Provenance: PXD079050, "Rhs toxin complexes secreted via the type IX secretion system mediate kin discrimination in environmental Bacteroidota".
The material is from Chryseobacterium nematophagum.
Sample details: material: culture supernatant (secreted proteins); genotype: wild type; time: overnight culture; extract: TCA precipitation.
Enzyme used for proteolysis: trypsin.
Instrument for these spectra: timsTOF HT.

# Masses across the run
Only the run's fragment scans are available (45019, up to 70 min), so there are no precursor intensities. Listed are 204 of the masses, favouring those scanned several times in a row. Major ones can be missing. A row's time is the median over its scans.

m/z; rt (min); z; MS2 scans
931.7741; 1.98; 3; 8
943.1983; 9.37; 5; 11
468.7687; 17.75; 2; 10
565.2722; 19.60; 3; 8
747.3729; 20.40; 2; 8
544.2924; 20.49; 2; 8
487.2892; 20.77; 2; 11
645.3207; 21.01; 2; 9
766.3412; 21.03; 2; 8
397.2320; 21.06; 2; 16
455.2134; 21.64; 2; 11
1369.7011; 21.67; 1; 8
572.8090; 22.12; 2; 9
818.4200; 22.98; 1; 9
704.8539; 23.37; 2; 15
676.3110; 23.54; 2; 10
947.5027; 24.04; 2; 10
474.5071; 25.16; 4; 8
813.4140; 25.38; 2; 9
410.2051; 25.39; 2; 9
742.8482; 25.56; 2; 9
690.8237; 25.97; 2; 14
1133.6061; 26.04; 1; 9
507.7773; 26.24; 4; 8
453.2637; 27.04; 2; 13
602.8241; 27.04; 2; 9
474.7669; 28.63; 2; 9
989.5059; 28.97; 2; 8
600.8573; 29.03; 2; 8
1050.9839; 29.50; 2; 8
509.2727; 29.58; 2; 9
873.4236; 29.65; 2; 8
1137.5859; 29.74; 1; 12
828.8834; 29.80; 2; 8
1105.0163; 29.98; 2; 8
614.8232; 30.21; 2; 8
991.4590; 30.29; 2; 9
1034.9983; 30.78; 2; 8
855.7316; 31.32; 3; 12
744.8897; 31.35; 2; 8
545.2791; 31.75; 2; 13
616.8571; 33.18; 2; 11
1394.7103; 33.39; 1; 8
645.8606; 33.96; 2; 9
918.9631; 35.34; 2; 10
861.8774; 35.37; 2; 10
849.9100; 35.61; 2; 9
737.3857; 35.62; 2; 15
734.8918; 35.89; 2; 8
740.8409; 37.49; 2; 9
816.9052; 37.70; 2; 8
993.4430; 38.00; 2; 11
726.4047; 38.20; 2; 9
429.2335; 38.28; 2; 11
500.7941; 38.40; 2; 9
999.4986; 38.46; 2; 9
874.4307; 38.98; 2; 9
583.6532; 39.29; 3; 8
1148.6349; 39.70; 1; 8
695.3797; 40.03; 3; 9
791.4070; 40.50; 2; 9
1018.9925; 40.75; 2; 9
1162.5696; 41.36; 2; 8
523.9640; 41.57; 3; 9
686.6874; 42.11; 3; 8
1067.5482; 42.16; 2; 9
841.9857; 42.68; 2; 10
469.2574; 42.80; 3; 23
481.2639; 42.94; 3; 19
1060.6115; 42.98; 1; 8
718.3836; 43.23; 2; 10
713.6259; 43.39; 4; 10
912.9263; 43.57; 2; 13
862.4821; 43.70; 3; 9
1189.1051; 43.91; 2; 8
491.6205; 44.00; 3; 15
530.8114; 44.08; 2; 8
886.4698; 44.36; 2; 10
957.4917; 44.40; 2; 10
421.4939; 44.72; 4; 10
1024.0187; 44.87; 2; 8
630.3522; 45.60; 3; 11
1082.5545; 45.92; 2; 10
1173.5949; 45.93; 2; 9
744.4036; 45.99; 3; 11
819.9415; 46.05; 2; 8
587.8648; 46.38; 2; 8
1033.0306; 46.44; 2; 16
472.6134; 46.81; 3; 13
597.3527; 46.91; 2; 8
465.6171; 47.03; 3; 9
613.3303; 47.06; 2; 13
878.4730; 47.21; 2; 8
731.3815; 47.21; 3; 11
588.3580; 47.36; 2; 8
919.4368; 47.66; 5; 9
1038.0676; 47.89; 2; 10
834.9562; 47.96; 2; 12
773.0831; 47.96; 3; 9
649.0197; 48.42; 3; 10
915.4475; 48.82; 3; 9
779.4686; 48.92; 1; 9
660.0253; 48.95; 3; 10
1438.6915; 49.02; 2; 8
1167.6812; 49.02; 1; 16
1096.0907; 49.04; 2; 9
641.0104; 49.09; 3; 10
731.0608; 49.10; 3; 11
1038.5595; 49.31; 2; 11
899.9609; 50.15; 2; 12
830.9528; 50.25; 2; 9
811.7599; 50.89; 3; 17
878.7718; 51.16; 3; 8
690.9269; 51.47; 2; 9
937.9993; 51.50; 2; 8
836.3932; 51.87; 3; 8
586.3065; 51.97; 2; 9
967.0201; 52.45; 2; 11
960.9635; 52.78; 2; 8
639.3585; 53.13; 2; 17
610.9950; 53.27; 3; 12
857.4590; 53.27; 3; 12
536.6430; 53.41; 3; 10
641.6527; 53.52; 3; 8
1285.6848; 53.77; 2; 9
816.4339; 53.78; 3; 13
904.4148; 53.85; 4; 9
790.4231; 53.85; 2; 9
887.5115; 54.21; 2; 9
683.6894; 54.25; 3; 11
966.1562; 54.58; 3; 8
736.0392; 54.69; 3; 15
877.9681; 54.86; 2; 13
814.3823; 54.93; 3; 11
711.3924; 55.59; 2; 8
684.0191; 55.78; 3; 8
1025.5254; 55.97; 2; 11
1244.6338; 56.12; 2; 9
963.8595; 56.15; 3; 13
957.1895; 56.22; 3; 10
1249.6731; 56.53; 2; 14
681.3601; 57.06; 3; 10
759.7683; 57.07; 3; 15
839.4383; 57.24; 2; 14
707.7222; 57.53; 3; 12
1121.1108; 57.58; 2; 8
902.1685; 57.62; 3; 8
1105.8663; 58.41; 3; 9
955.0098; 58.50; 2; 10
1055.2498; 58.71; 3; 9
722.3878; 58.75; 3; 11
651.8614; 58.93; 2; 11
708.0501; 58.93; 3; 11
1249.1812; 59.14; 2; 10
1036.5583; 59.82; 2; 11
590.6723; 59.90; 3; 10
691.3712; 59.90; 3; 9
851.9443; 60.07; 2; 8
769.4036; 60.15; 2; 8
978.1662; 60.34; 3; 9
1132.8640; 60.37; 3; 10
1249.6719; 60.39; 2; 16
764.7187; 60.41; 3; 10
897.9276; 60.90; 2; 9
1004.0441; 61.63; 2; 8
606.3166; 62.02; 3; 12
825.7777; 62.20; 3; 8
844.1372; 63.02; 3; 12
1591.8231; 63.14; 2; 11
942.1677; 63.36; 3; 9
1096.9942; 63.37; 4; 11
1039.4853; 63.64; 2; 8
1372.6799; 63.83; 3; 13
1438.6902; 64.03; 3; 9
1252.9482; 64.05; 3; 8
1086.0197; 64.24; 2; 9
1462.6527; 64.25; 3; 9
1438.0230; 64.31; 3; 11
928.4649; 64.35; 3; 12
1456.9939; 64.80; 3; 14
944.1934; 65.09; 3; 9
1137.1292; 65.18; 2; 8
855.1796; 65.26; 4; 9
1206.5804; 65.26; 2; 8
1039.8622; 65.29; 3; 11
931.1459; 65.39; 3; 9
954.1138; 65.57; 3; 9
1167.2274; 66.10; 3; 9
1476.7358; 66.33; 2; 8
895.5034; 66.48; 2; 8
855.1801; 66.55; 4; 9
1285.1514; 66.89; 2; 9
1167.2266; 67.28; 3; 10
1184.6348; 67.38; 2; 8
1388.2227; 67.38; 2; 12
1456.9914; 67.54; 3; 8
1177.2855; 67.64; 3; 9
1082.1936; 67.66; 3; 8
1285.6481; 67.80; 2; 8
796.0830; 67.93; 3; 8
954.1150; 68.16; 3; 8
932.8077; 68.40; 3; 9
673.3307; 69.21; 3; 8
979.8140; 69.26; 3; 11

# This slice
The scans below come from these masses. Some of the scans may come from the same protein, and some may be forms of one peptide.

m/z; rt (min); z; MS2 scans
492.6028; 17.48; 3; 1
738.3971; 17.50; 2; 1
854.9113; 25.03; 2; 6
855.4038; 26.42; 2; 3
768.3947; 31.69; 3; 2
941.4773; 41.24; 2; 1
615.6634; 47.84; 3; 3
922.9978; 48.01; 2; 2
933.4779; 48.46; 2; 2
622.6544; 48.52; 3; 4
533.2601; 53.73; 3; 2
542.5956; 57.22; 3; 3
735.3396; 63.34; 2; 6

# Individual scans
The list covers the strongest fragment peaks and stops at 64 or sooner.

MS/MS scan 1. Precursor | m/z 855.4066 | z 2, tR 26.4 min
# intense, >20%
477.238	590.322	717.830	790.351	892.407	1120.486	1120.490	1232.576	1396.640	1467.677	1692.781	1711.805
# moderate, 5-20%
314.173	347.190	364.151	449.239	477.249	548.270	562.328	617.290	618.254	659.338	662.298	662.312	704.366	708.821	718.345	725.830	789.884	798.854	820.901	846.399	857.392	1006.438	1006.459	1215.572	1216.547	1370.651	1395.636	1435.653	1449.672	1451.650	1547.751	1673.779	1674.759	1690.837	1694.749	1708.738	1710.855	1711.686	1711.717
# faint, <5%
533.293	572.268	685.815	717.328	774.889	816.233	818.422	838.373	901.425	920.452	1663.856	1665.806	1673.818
Annotated peaks:
* 1120.486 = y11
* 1467.677 = y14
* 477.238 = b4
* 1396.640 = y13
* 790.351 = y15-NH3²⁺
* 892.407 = y9
* 590.322 = b5
* 314.173 = b3
* 548.270 = y6
* 562.328 = a5
* 662.312 = y7
* 1449.672 = y14-H2O
* 449.239 = a4
* 617.290 = y12²⁺
* 1216.547 = y12-NH3
* 1006.438 = y10
* 846.399 = parent-H2O²⁺
* 1215.572 = y12-H2O
* 725.830 = y14-NH3²⁺
* 798.854 = y15²⁺
* 364.151 = internal EAY
* 704.366 = b6
* 347.190 = y3
Call: LEAYINNTQ(deam)NGGSAEK, probability 90% or LEAYINNTQN(deam)GGSAEK, probability 5%
Source protein: Uncharacterized protein (D1632_12735, A0A3M7L8Y0)

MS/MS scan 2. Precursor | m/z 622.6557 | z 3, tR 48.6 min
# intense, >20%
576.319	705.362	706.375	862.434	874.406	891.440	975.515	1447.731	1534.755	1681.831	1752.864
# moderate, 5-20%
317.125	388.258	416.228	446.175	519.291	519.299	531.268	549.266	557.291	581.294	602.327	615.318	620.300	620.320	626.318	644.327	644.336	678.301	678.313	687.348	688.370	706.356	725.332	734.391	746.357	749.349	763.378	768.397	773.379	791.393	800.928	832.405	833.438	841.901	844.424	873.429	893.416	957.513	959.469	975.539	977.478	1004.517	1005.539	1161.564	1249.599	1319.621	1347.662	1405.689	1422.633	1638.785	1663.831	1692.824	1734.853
Annotated peaks:
* 576.319 = y5
* 862.434 = b8
* 705.362 = y6
* 975.515 = b9
* 891.440 = y7
* 1681.831 = y14
* 1752.864 = y15
* 874.406 = y7-NH3
* 1534.755 = y13
* 1447.731 = y12
* 832.405 = y14-H2O²⁺
* 1663.831 = y14-H2O
* 1734.853 = y15-H2O
* 1319.621 = y11
* 388.258 = y3
* 957.513 = b9-H2O
* 844.424 = b8-H2O
* 1347.662 = b12
* 687.348 = y6-H2O
* 1004.517 = y8
* 873.429 = y7-H2O
* 446.175 = internal EGMQ
* 519.299 = y4
* 581.294 = b10²⁺
Call: LAFSKADELWEGMQIK, probability 99%
Source protein: Uncharacterized protein (D1632_12735, A0A3M7L8Y0)

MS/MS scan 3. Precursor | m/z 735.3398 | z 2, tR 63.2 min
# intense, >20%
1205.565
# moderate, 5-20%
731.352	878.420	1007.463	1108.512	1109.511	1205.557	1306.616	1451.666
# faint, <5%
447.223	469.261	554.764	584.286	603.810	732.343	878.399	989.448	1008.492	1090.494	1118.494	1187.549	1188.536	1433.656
Annotated peaks:
* 1205.565 = y9
* 878.420 = y6
* 1007.463 = y7
* 731.352 = y5
* 1306.616 = y10
* 1109.511 = y8 M+1
* 1108.512 = y8
* 584.286 = y4
* 1187.549 = y9-H2O
* 469.261 = y3
* 1090.494 = y8-H2O
* 554.764 = y8²⁺
* 1188.536 = y9-NH3
* 989.448 = y7-H2O
Call: YTPTEFFDFFR, probability 99%
Source protein: Uncharacterized protein (D1632_12735, A0A3M7L8Y0)

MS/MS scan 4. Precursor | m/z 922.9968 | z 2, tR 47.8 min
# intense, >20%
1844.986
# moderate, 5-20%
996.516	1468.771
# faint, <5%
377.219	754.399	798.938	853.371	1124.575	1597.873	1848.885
Annotated peaks:
* 1844.986 = parent
* 1468.771 = b13
* 798.938 = y14²⁺
* 377.219 = b3
* 754.399 = y6
Call: FTKPYGGNILTYLTEK, probability 90%
Source protein: Uncharacterized protein (D1632_12735, A0A3M7L8Y0)

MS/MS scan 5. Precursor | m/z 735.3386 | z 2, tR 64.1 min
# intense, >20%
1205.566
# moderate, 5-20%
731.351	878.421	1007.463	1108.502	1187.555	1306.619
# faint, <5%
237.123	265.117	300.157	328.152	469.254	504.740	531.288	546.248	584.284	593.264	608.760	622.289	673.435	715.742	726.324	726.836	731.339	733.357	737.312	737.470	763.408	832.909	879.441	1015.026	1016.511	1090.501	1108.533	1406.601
The same precursor as scan 3. Recurring here: that scan's y3, y4, y5, y6, y7, y8, y9 and y10.
Annotated peaks:
* 1205.566 = y9
* 1007.463 = y7
* 1306.619 = y10
* 731.351 = y5
* 1108.502 = y8
* 878.421 = y6
* 1187.555 = y9-H2O
* 469.254 = y3
* 726.836 = parent-NH3²⁺
* 584.284 = y4
* 328.152 = internal PTE
* 737.312 = internal PTEFFD
* 546.248 = y8-NH3²⁺
* 237.123 = a2
* 265.117 = b2
* 1090.501 = y8-H2O
* 300.157 = internal TPT
* 622.289 = internal PTEFF
Call: YTPTEFFDFFR, probability 99%
Source protein: Uncharacterized protein (D1632_12735, A0A3M7L8Y0)

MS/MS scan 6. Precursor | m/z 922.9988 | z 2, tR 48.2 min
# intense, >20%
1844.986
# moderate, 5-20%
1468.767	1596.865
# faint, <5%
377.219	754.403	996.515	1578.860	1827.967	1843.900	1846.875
The same precursor as scan 4 and at about the same time. Recurring here: scan 4's b3, b13 and y6.
Annotated peaks:
* 1844.986 = parent
* 1468.767 = b13
* 1596.865 = y14
* 377.219 = b3
* 1578.860 = y14-H2O
* 754.403 = y6
Call: FTKPYGGNILTYLTEK, probability 90%
Source protein: Uncharacterized protein (D1632_12735, A0A3M7L8Y0)

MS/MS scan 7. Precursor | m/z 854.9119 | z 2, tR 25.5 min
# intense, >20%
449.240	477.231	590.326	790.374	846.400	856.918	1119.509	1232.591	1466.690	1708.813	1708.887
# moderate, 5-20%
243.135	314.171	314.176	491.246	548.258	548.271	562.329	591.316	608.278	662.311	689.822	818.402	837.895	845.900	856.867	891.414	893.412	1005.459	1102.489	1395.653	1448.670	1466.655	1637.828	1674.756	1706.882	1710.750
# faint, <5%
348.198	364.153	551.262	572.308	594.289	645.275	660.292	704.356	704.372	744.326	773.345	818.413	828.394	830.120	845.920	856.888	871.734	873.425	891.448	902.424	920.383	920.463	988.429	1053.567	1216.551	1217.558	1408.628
Against scan 1, this peptide measures about 0.99 Da lighter. Recurring here: scan 1's b3, b4, b5, b6, y6 and y7. Shifted by that mass: scan 1's y9 to 891.414, y10 to 1005.459, y11 to 1119.509, y13 to 1395.653, y14 to 1466.690.
Annotated peaks:
* 1708.813 = parent
* 1119.509 = y11
* 846.400 = parent-NH3²⁺
* 477.231 = b4
* 1232.591 = y12
* 790.374 = y8
* 1466.690 = y14
* 590.326 = b5
* 449.240 = a4
* 314.171 = b3
* 1102.489 = y11-NH3
* 845.900 = parent-H2O²⁺
* 1005.459 = y10
* 1395.653 = y13
* 891.414 = y9
* 491.246 = y5
* 662.311 = y7
* 548.271 = y6
* 1448.670 = y14-H2O
* 818.402 = b7
* 689.822 = y13-NH3²⁺
* 243.135 = b2
* 608.278 = y12-NH3²⁺
* 364.153 = internal EAY
* 902.424 = b8-NH3
* 988.429 = y10-NH3
* 645.275 = y7-NH3
* 773.345 = y8-NH3
* 704.356 = b6
* 572.308 = b5-H2O
Call: LEAYINNTQNGGSAEK, probability 99%
Source protein: Uncharacterized protein (D1632_12735, A0A3M7L8Y0)

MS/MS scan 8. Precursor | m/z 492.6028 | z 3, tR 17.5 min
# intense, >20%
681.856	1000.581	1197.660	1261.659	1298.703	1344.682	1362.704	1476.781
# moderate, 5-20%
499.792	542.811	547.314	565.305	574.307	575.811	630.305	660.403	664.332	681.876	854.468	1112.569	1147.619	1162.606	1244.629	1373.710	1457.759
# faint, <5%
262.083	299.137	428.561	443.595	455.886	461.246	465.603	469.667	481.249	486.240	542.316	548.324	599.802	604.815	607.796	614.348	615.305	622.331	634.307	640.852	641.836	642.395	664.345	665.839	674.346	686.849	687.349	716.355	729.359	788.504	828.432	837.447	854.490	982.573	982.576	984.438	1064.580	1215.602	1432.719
Annotated peaks:
* 1362.704 = y12
* 1298.703 = y12-CH4SO
* 681.856 = y12²⁺
* 1261.659 = y11
* 1000.581 = y9
* 1344.682 = y12-H2O
* 1197.660 = y11-CH4SO
* 547.314 = y5
* 660.403 = y6
* 1147.619 = y10
* 574.307 = y10²⁺
* 1244.629 = y11-NH3
* 565.305 = y10-H2O²⁺
* 982.573 = y9-H2O
* 788.504 = y7
* 642.395 = y6-H2O
* 622.331 = y11-H2O²⁺
Call: ITNM(ox)PN(deam)KLGTNKK, probability 95%
Source protein: Uncharacterized protein (D1632_12735, A0A3M7L8Y0)

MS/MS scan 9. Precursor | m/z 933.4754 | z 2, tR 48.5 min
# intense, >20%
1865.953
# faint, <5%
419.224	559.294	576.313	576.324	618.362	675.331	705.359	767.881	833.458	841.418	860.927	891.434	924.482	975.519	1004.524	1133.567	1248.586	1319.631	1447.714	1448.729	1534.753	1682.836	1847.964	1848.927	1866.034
Same neutral mass as scan 2, in a different charge state and at about the same time. Shared peaks include that scan's b9, y5, y6, y7, y8, y11, y12 and y13.
Annotated peaks:
* 1865.953 = parent
* 841.418 = y14²⁺
* 1534.753 = y13
* 1319.631 = y11
* 618.362 = b6
* 576.313 = y5
* 891.434 = y7
* 705.359 = y6
* 1004.524 = y8
* 975.519 = b9
* 767.881 = y13²⁺
* 1447.714 = y12
* 924.482 = parent-H2O²⁺
* 559.294 = y5-NH3
* 1133.567 = y9
* 1248.586 = y10
* 419.224 = b4
Call: LAFSKADELWEGMQIK, probability 99%
Source protein: Uncharacterized protein (D1632_12735, A0A3M7L8Y0)

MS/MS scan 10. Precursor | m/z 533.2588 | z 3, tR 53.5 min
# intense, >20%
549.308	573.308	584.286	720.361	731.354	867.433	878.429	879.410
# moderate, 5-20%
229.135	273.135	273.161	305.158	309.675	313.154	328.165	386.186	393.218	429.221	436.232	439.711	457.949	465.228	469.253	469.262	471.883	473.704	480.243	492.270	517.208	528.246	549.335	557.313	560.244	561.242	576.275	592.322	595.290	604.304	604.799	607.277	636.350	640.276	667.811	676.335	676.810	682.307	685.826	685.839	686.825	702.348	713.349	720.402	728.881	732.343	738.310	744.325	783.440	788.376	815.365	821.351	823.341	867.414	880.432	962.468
Compared with scan 3, the neutral mass is about 128.09 Da heavier. Recurring here: scan 3's y3, y4, y5 and y6.
Annotated peaks:
* 731.354 = y5
* 584.286 = y4
* 720.361 = b6
* 573.308 = b5-H2O
* 878.429 = y6
* 867.433 = b7
* 702.348 = b6-H2O
* 713.349 = y5-H2O
* 305.158 = y2-NH3
* 393.218 = b3
* 469.253 = y3
* 439.711 = y6²⁺
Call: KYTPTEFFDFFR, probability 90%
Source protein: Uncharacterized protein (D1632_12735, A0A3M7L8Y0)

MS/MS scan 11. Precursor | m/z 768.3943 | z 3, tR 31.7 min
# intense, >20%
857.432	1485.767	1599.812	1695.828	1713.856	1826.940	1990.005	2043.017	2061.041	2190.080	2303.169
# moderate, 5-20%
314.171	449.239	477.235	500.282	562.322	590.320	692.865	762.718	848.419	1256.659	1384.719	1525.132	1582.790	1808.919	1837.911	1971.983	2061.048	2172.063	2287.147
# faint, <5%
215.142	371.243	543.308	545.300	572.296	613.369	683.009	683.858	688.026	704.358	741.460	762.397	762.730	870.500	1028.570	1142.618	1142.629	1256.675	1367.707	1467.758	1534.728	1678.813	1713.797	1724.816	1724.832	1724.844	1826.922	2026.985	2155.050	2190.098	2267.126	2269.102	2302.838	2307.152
Relative to scan 7, this peptide measures about 594.35 Da heavier. Shared peaks include scan 7's b3, b4, b5 and b6. Moved by the same mass: that scan's y6 to 1142.618 (y11 here), y7 to 1256.659 (y12 here), y8 to 1384.719 (y13 here), y9 to 1485.767 (y14 here), y10 to 1599.812 (y15 here).
Annotated peaks:
* 1713.856 = y16
* 2061.041 = y19
* 857.432 = y16²⁺
* 1826.940 = y17
* 2303.169 = parent
* 1990.005 = y18
* 1485.767 = y14
* 1599.812 = y15
* 2043.017 = y19-H2O
* 2190.080 = y20
* 477.235 = b4
* 314.171 = b3
* 1808.919 = y17-H2O
* 449.239 = a4
* 1384.719 = y13
* 1971.983 = y18-H2O
* 848.419 = y16-H2O²⁺
* 590.320 = b5
* 692.865 = y13²⁺
* 562.322 = a5
* 500.282 = y4
* 1256.659 = y12
* 2172.063 = y20-H2O
* 762.718 = parent-NH3³⁺
* 1582.790 = y15-NH3
* 371.243 = y3
* 1142.618 = y11
* 762.730 = parent-H2O³⁺ M+1
* 613.369 = y5
* 1028.570 = y9
* 704.358 = b6
* 683.858 = y13-H2O²⁺
* 870.500 = y7
* 741.460 = y6
* 215.142 = a2
* 543.308 = y10²⁺
* 1467.758 = y14-H2O
* 762.397 = parent-H2O³⁺
Call: LEAYINNTQNGGSAEKLEPVR, probability 99%
Source protein: Uncharacterized protein (D1632_12735, A0A3M7L8Y0)

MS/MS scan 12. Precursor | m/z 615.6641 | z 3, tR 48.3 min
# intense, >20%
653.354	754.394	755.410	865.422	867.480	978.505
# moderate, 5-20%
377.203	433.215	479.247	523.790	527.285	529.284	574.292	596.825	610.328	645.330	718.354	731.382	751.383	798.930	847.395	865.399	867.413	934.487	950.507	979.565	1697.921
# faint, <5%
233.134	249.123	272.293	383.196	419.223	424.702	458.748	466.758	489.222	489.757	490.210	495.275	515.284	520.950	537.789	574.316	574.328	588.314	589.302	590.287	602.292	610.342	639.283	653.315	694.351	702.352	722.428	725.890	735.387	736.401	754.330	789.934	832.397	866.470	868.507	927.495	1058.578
Annotated peaks:
* 754.394 = y6
* 867.480 = y7
* 865.422 = b8
* 653.354 = y5
* 978.505 = b9
* 950.507 = a9
* 377.203 = y3
* 751.383 = b7
* 798.930 = y14²⁺
* 1697.921 = y15
* 847.395 = b8-H2O
* 433.215 = b8²⁺
* 479.247 = internal TYLT
* 596.825 = b11²⁺
* 489.757 = b9²⁺
* 694.351 = b6
* 424.702 = b8-NH3²⁺
* 602.292 = internal PYGGNI
* 249.123 = b2
* 725.890 = b13-H2O²⁺
* 588.314 = b11-NH3²⁺
* 537.789 = b10-NH3²⁺
* 789.934 = y14-H2O²⁺
* 736.401 = y6-H2O
Call: FTKPYGGNILTYLTEK, probability 99%
Source protein: Uncharacterized protein (D1632_12735, A0A3M7L8Y0)

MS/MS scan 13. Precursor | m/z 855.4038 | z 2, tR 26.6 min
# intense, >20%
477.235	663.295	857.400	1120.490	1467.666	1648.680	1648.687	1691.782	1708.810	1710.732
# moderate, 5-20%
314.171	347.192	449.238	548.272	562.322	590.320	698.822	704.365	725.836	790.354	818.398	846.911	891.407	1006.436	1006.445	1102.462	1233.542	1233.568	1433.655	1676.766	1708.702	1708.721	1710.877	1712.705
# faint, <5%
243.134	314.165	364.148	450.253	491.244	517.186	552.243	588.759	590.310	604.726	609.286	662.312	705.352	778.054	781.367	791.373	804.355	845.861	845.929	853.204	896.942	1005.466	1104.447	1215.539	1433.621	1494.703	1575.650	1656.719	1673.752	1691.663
The same precursor as scan 1 and at about the same time. A modification may sit on another residue here, which would move the fragments between the two sites. Recurring here: scan 1's b4, b5, b6, y3, y6, y10, y11 and y14.
Annotated peaks:
* 477.235 = b4
* 1120.490 = y11
* 663.295 = y7
* 1467.666 = y14
* 790.354 = y15-NH3²⁺
* 1233.568 = y12
* 698.822 = y13²⁺
* 449.238 = a4
* 562.322 = a5
* 590.320 = b5
* 314.171 = b3
* 1006.445 = y10
* 725.836 = y14-NH3²⁺
* 548.272 = y6
* 818.398 = b7
* 347.192 = y3
* 704.365 = b6
* 243.134 = b2
* 491.244 = y5
* 364.148 = internal EAY
Call: LEAYINNTQN(deam)GGSAEK, probability 75% or LEAYINN(deam)TQNGGSAEK, probability 15%
Source protein: Uncharacterized protein (D1632_12735, A0A3M7L8Y0)

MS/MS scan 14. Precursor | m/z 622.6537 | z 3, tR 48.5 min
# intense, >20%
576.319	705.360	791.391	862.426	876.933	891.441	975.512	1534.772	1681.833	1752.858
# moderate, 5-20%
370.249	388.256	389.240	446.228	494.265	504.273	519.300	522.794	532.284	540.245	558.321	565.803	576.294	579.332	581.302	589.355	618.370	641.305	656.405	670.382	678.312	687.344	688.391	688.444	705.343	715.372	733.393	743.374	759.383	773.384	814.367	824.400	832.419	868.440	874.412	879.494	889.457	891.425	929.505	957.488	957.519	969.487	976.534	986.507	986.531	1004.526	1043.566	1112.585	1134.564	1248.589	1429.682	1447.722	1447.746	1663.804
Same neutral mass as scan 9, in a different charge state and at about the same time. Shared peaks include scan 9's b9, y5, y6, y7, y8, y10, y12 and y13.
Annotated peaks:
* 705.360 = y6
* 891.441 = y7
* 1681.833 = y14
* 576.319 = y5
* 1752.858 = y15
* 975.512 = b9
* 862.426 = b8
* 1534.772 = y13
* 876.933 = y15²⁺
* 1447.722 = y12
* 874.412 = y7-NH3
* 986.507 = y8-H2O
* 1663.804 = y14-H2O
* 832.419 = y14-H2O²⁺
* 1248.589 = y10
* 519.300 = y4
* 733.393 = b7
* 1004.526 = y8
* 388.256 = y3
* 687.344 = y6-H2O
* 957.519 = b9-H2O
* 715.372 = b7-H2O
* 370.249 = y3-H2O
* 581.302 = b10²⁺
* 446.228 = y7²⁺
* 759.383 = y13-NH3²⁺
* 618.370 = b6
Call: LAFSKADELWEGMQIK, probability 99%
Source protein: Uncharacterized protein (D1632_12735, A0A3M7L8Y0)

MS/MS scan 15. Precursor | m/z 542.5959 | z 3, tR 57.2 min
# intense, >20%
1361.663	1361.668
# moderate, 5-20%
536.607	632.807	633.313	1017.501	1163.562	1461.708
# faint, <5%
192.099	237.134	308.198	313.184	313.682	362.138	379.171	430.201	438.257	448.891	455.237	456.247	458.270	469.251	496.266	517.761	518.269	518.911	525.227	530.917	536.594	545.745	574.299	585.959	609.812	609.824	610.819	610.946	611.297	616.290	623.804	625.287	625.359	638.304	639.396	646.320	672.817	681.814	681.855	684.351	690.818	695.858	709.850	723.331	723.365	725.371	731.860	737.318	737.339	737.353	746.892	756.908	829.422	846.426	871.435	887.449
Compared with scan 3, the neutral mass is about 156.10 Da heavier. Shifted by that mass, divided by the ion's charge: scan 3's y3 to 625.359 (y4 here), y5 to 887.449 (y6 here), y7 to 1163.562 (y8 here), y8²⁺ to 632.807 (y9²⁺ here), y9 to 1361.663 (y10 here).
Annotated peaks:
* 1361.663 = y10
* 633.313 = y9²⁺ M+1
* 632.807 = y9²⁺
* 1163.562 = y8
* 1017.501 = y7-NH3
* 731.860 = y11²⁺
* 737.318 = internal PTEFFD
* 517.761 = y7²⁺
* 625.359 = y4
* 623.804 = y9-H2O²⁺
* 536.594 = parent-H2O³⁺
* 313.184 = y4²⁺
* 723.365 = y5-NH3
* 887.449 = y6
* 672.817 = y10-NH3²⁺
Call: YTPTEFFDFFRR, probability 99%
Source protein: Uncharacterized protein (D1632_12735, A0A3M7L8Y0)

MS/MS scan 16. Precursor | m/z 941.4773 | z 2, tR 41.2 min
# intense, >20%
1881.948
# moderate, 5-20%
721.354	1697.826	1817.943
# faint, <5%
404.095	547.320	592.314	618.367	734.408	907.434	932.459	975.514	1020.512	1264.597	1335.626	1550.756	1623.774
Compared with scan 2, this peptide measures about 15.99 Da heavier. The peaks in common include scan 2's b9. Moved by the same mass: scan 2's y5 to 592.314, y6 to 721.354, y7 to 907.434, y8 to 1020.512, y11 to 1335.626.
Annotated peaks:
* 1881.948 = parent
* 1697.826 = y14
* 721.354 = y6
* 907.434 = y7
* 1550.756 = y13
* 592.314 = y5
* 618.367 = b6
* 975.514 = b9
* 1020.512 = y8
* 932.459 = parent-H2O²⁺
* 1335.626 = y11
* 1264.597 = y10
* 547.320 = b5
Call: LAFSKADELWEGM(ox)QIK, probability 99%
Source protein: Uncharacterized protein (D1632_12735, A0A3M7L8Y0)

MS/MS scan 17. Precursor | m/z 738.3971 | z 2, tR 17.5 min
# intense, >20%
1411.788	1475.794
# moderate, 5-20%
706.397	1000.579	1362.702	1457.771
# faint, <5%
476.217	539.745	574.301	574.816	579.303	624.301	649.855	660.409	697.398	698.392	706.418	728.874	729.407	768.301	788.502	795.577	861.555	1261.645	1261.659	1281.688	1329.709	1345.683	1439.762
The same neutral mass as scan 8, at another charge and at about the same time. Recurring here: that scan's y6, y7, y9, y10²⁺, y11 and y12.
Annotated peaks:
* 1475.794 = parent
* 706.397 = parent-CH4SO²⁺
* 1362.702 = y12
* 1000.579 = y9
* 1345.683 = y12-NH3
* 476.217 = b4
* 788.502 = y7
* 1329.709 = b12
* 574.301 = y10²⁺
* 1261.659 = y11
* 624.301 = b6-CH4SO
* 660.409 = y6
Call: ITNM(ox)PN(deam)KLGTNKK, probability 85%
Source protein: Uncharacterized protein (D1632_12735, A0A3M7L8Y0)

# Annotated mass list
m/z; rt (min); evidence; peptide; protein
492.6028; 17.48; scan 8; ITNM(ox)PN(deam)KLGTNKK; Uncharacterized protein (A0A3M7L8Y0)
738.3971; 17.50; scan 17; ITNM(ox)PN(deam)KLGTNKK; Uncharacterized protein (A0A3M7L8Y0)
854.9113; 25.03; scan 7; LEAYINNTQNGGSAEK; Uncharacterized protein (A0A3M7L8Y0)
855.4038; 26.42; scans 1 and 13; LEAYINNTQ(deam)NGGSAEK (site uncertain); Uncharacterized protein (A0A3M7L8Y0)
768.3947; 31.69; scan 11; LEAYINNTQNGGSAEKLEPVR; Uncharacterized protein (A0A3M7L8Y0)
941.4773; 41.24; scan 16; LAFSKADELWEGM(ox)QIK; Uncharacterized protein (A0A3M7L8Y0)
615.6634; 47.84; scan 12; FTKPYGGNILTYLTEK; Uncharacterized protein (A0A3M7L8Y0)
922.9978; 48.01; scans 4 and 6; FTKPYGGNILTYLTEK; Uncharacterized protein (A0A3M7L8Y0)
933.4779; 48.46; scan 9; LAFSKADELWEGMQIK; Uncharacterized protein (A0A3M7L8Y0)
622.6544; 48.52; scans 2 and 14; LAFSKADELWEGMQIK; Uncharacterized protein (A0A3M7L8Y0)
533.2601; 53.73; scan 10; KYTPTEFFDFFR; Uncharacterized protein (A0A3M7L8Y0)
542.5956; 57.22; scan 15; YTPTEFFDFFRR; Uncharacterized protein (A0A3M7L8Y0)
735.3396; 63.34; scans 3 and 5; YTPTEFFDFFR; Uncharacterized protein (A0A3M7L8Y0)

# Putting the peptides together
- Scans 1, 2, 3, 4, 5, 6, 7, 8, 9, 10, 11, 12, 13, 14, 15, 16 and 17: 8 peptides of Uncharacterized protein (D1632_12735, A0A3M7L8Y0). These scans cover residues 436-460 and 559-611 of its 635 residues.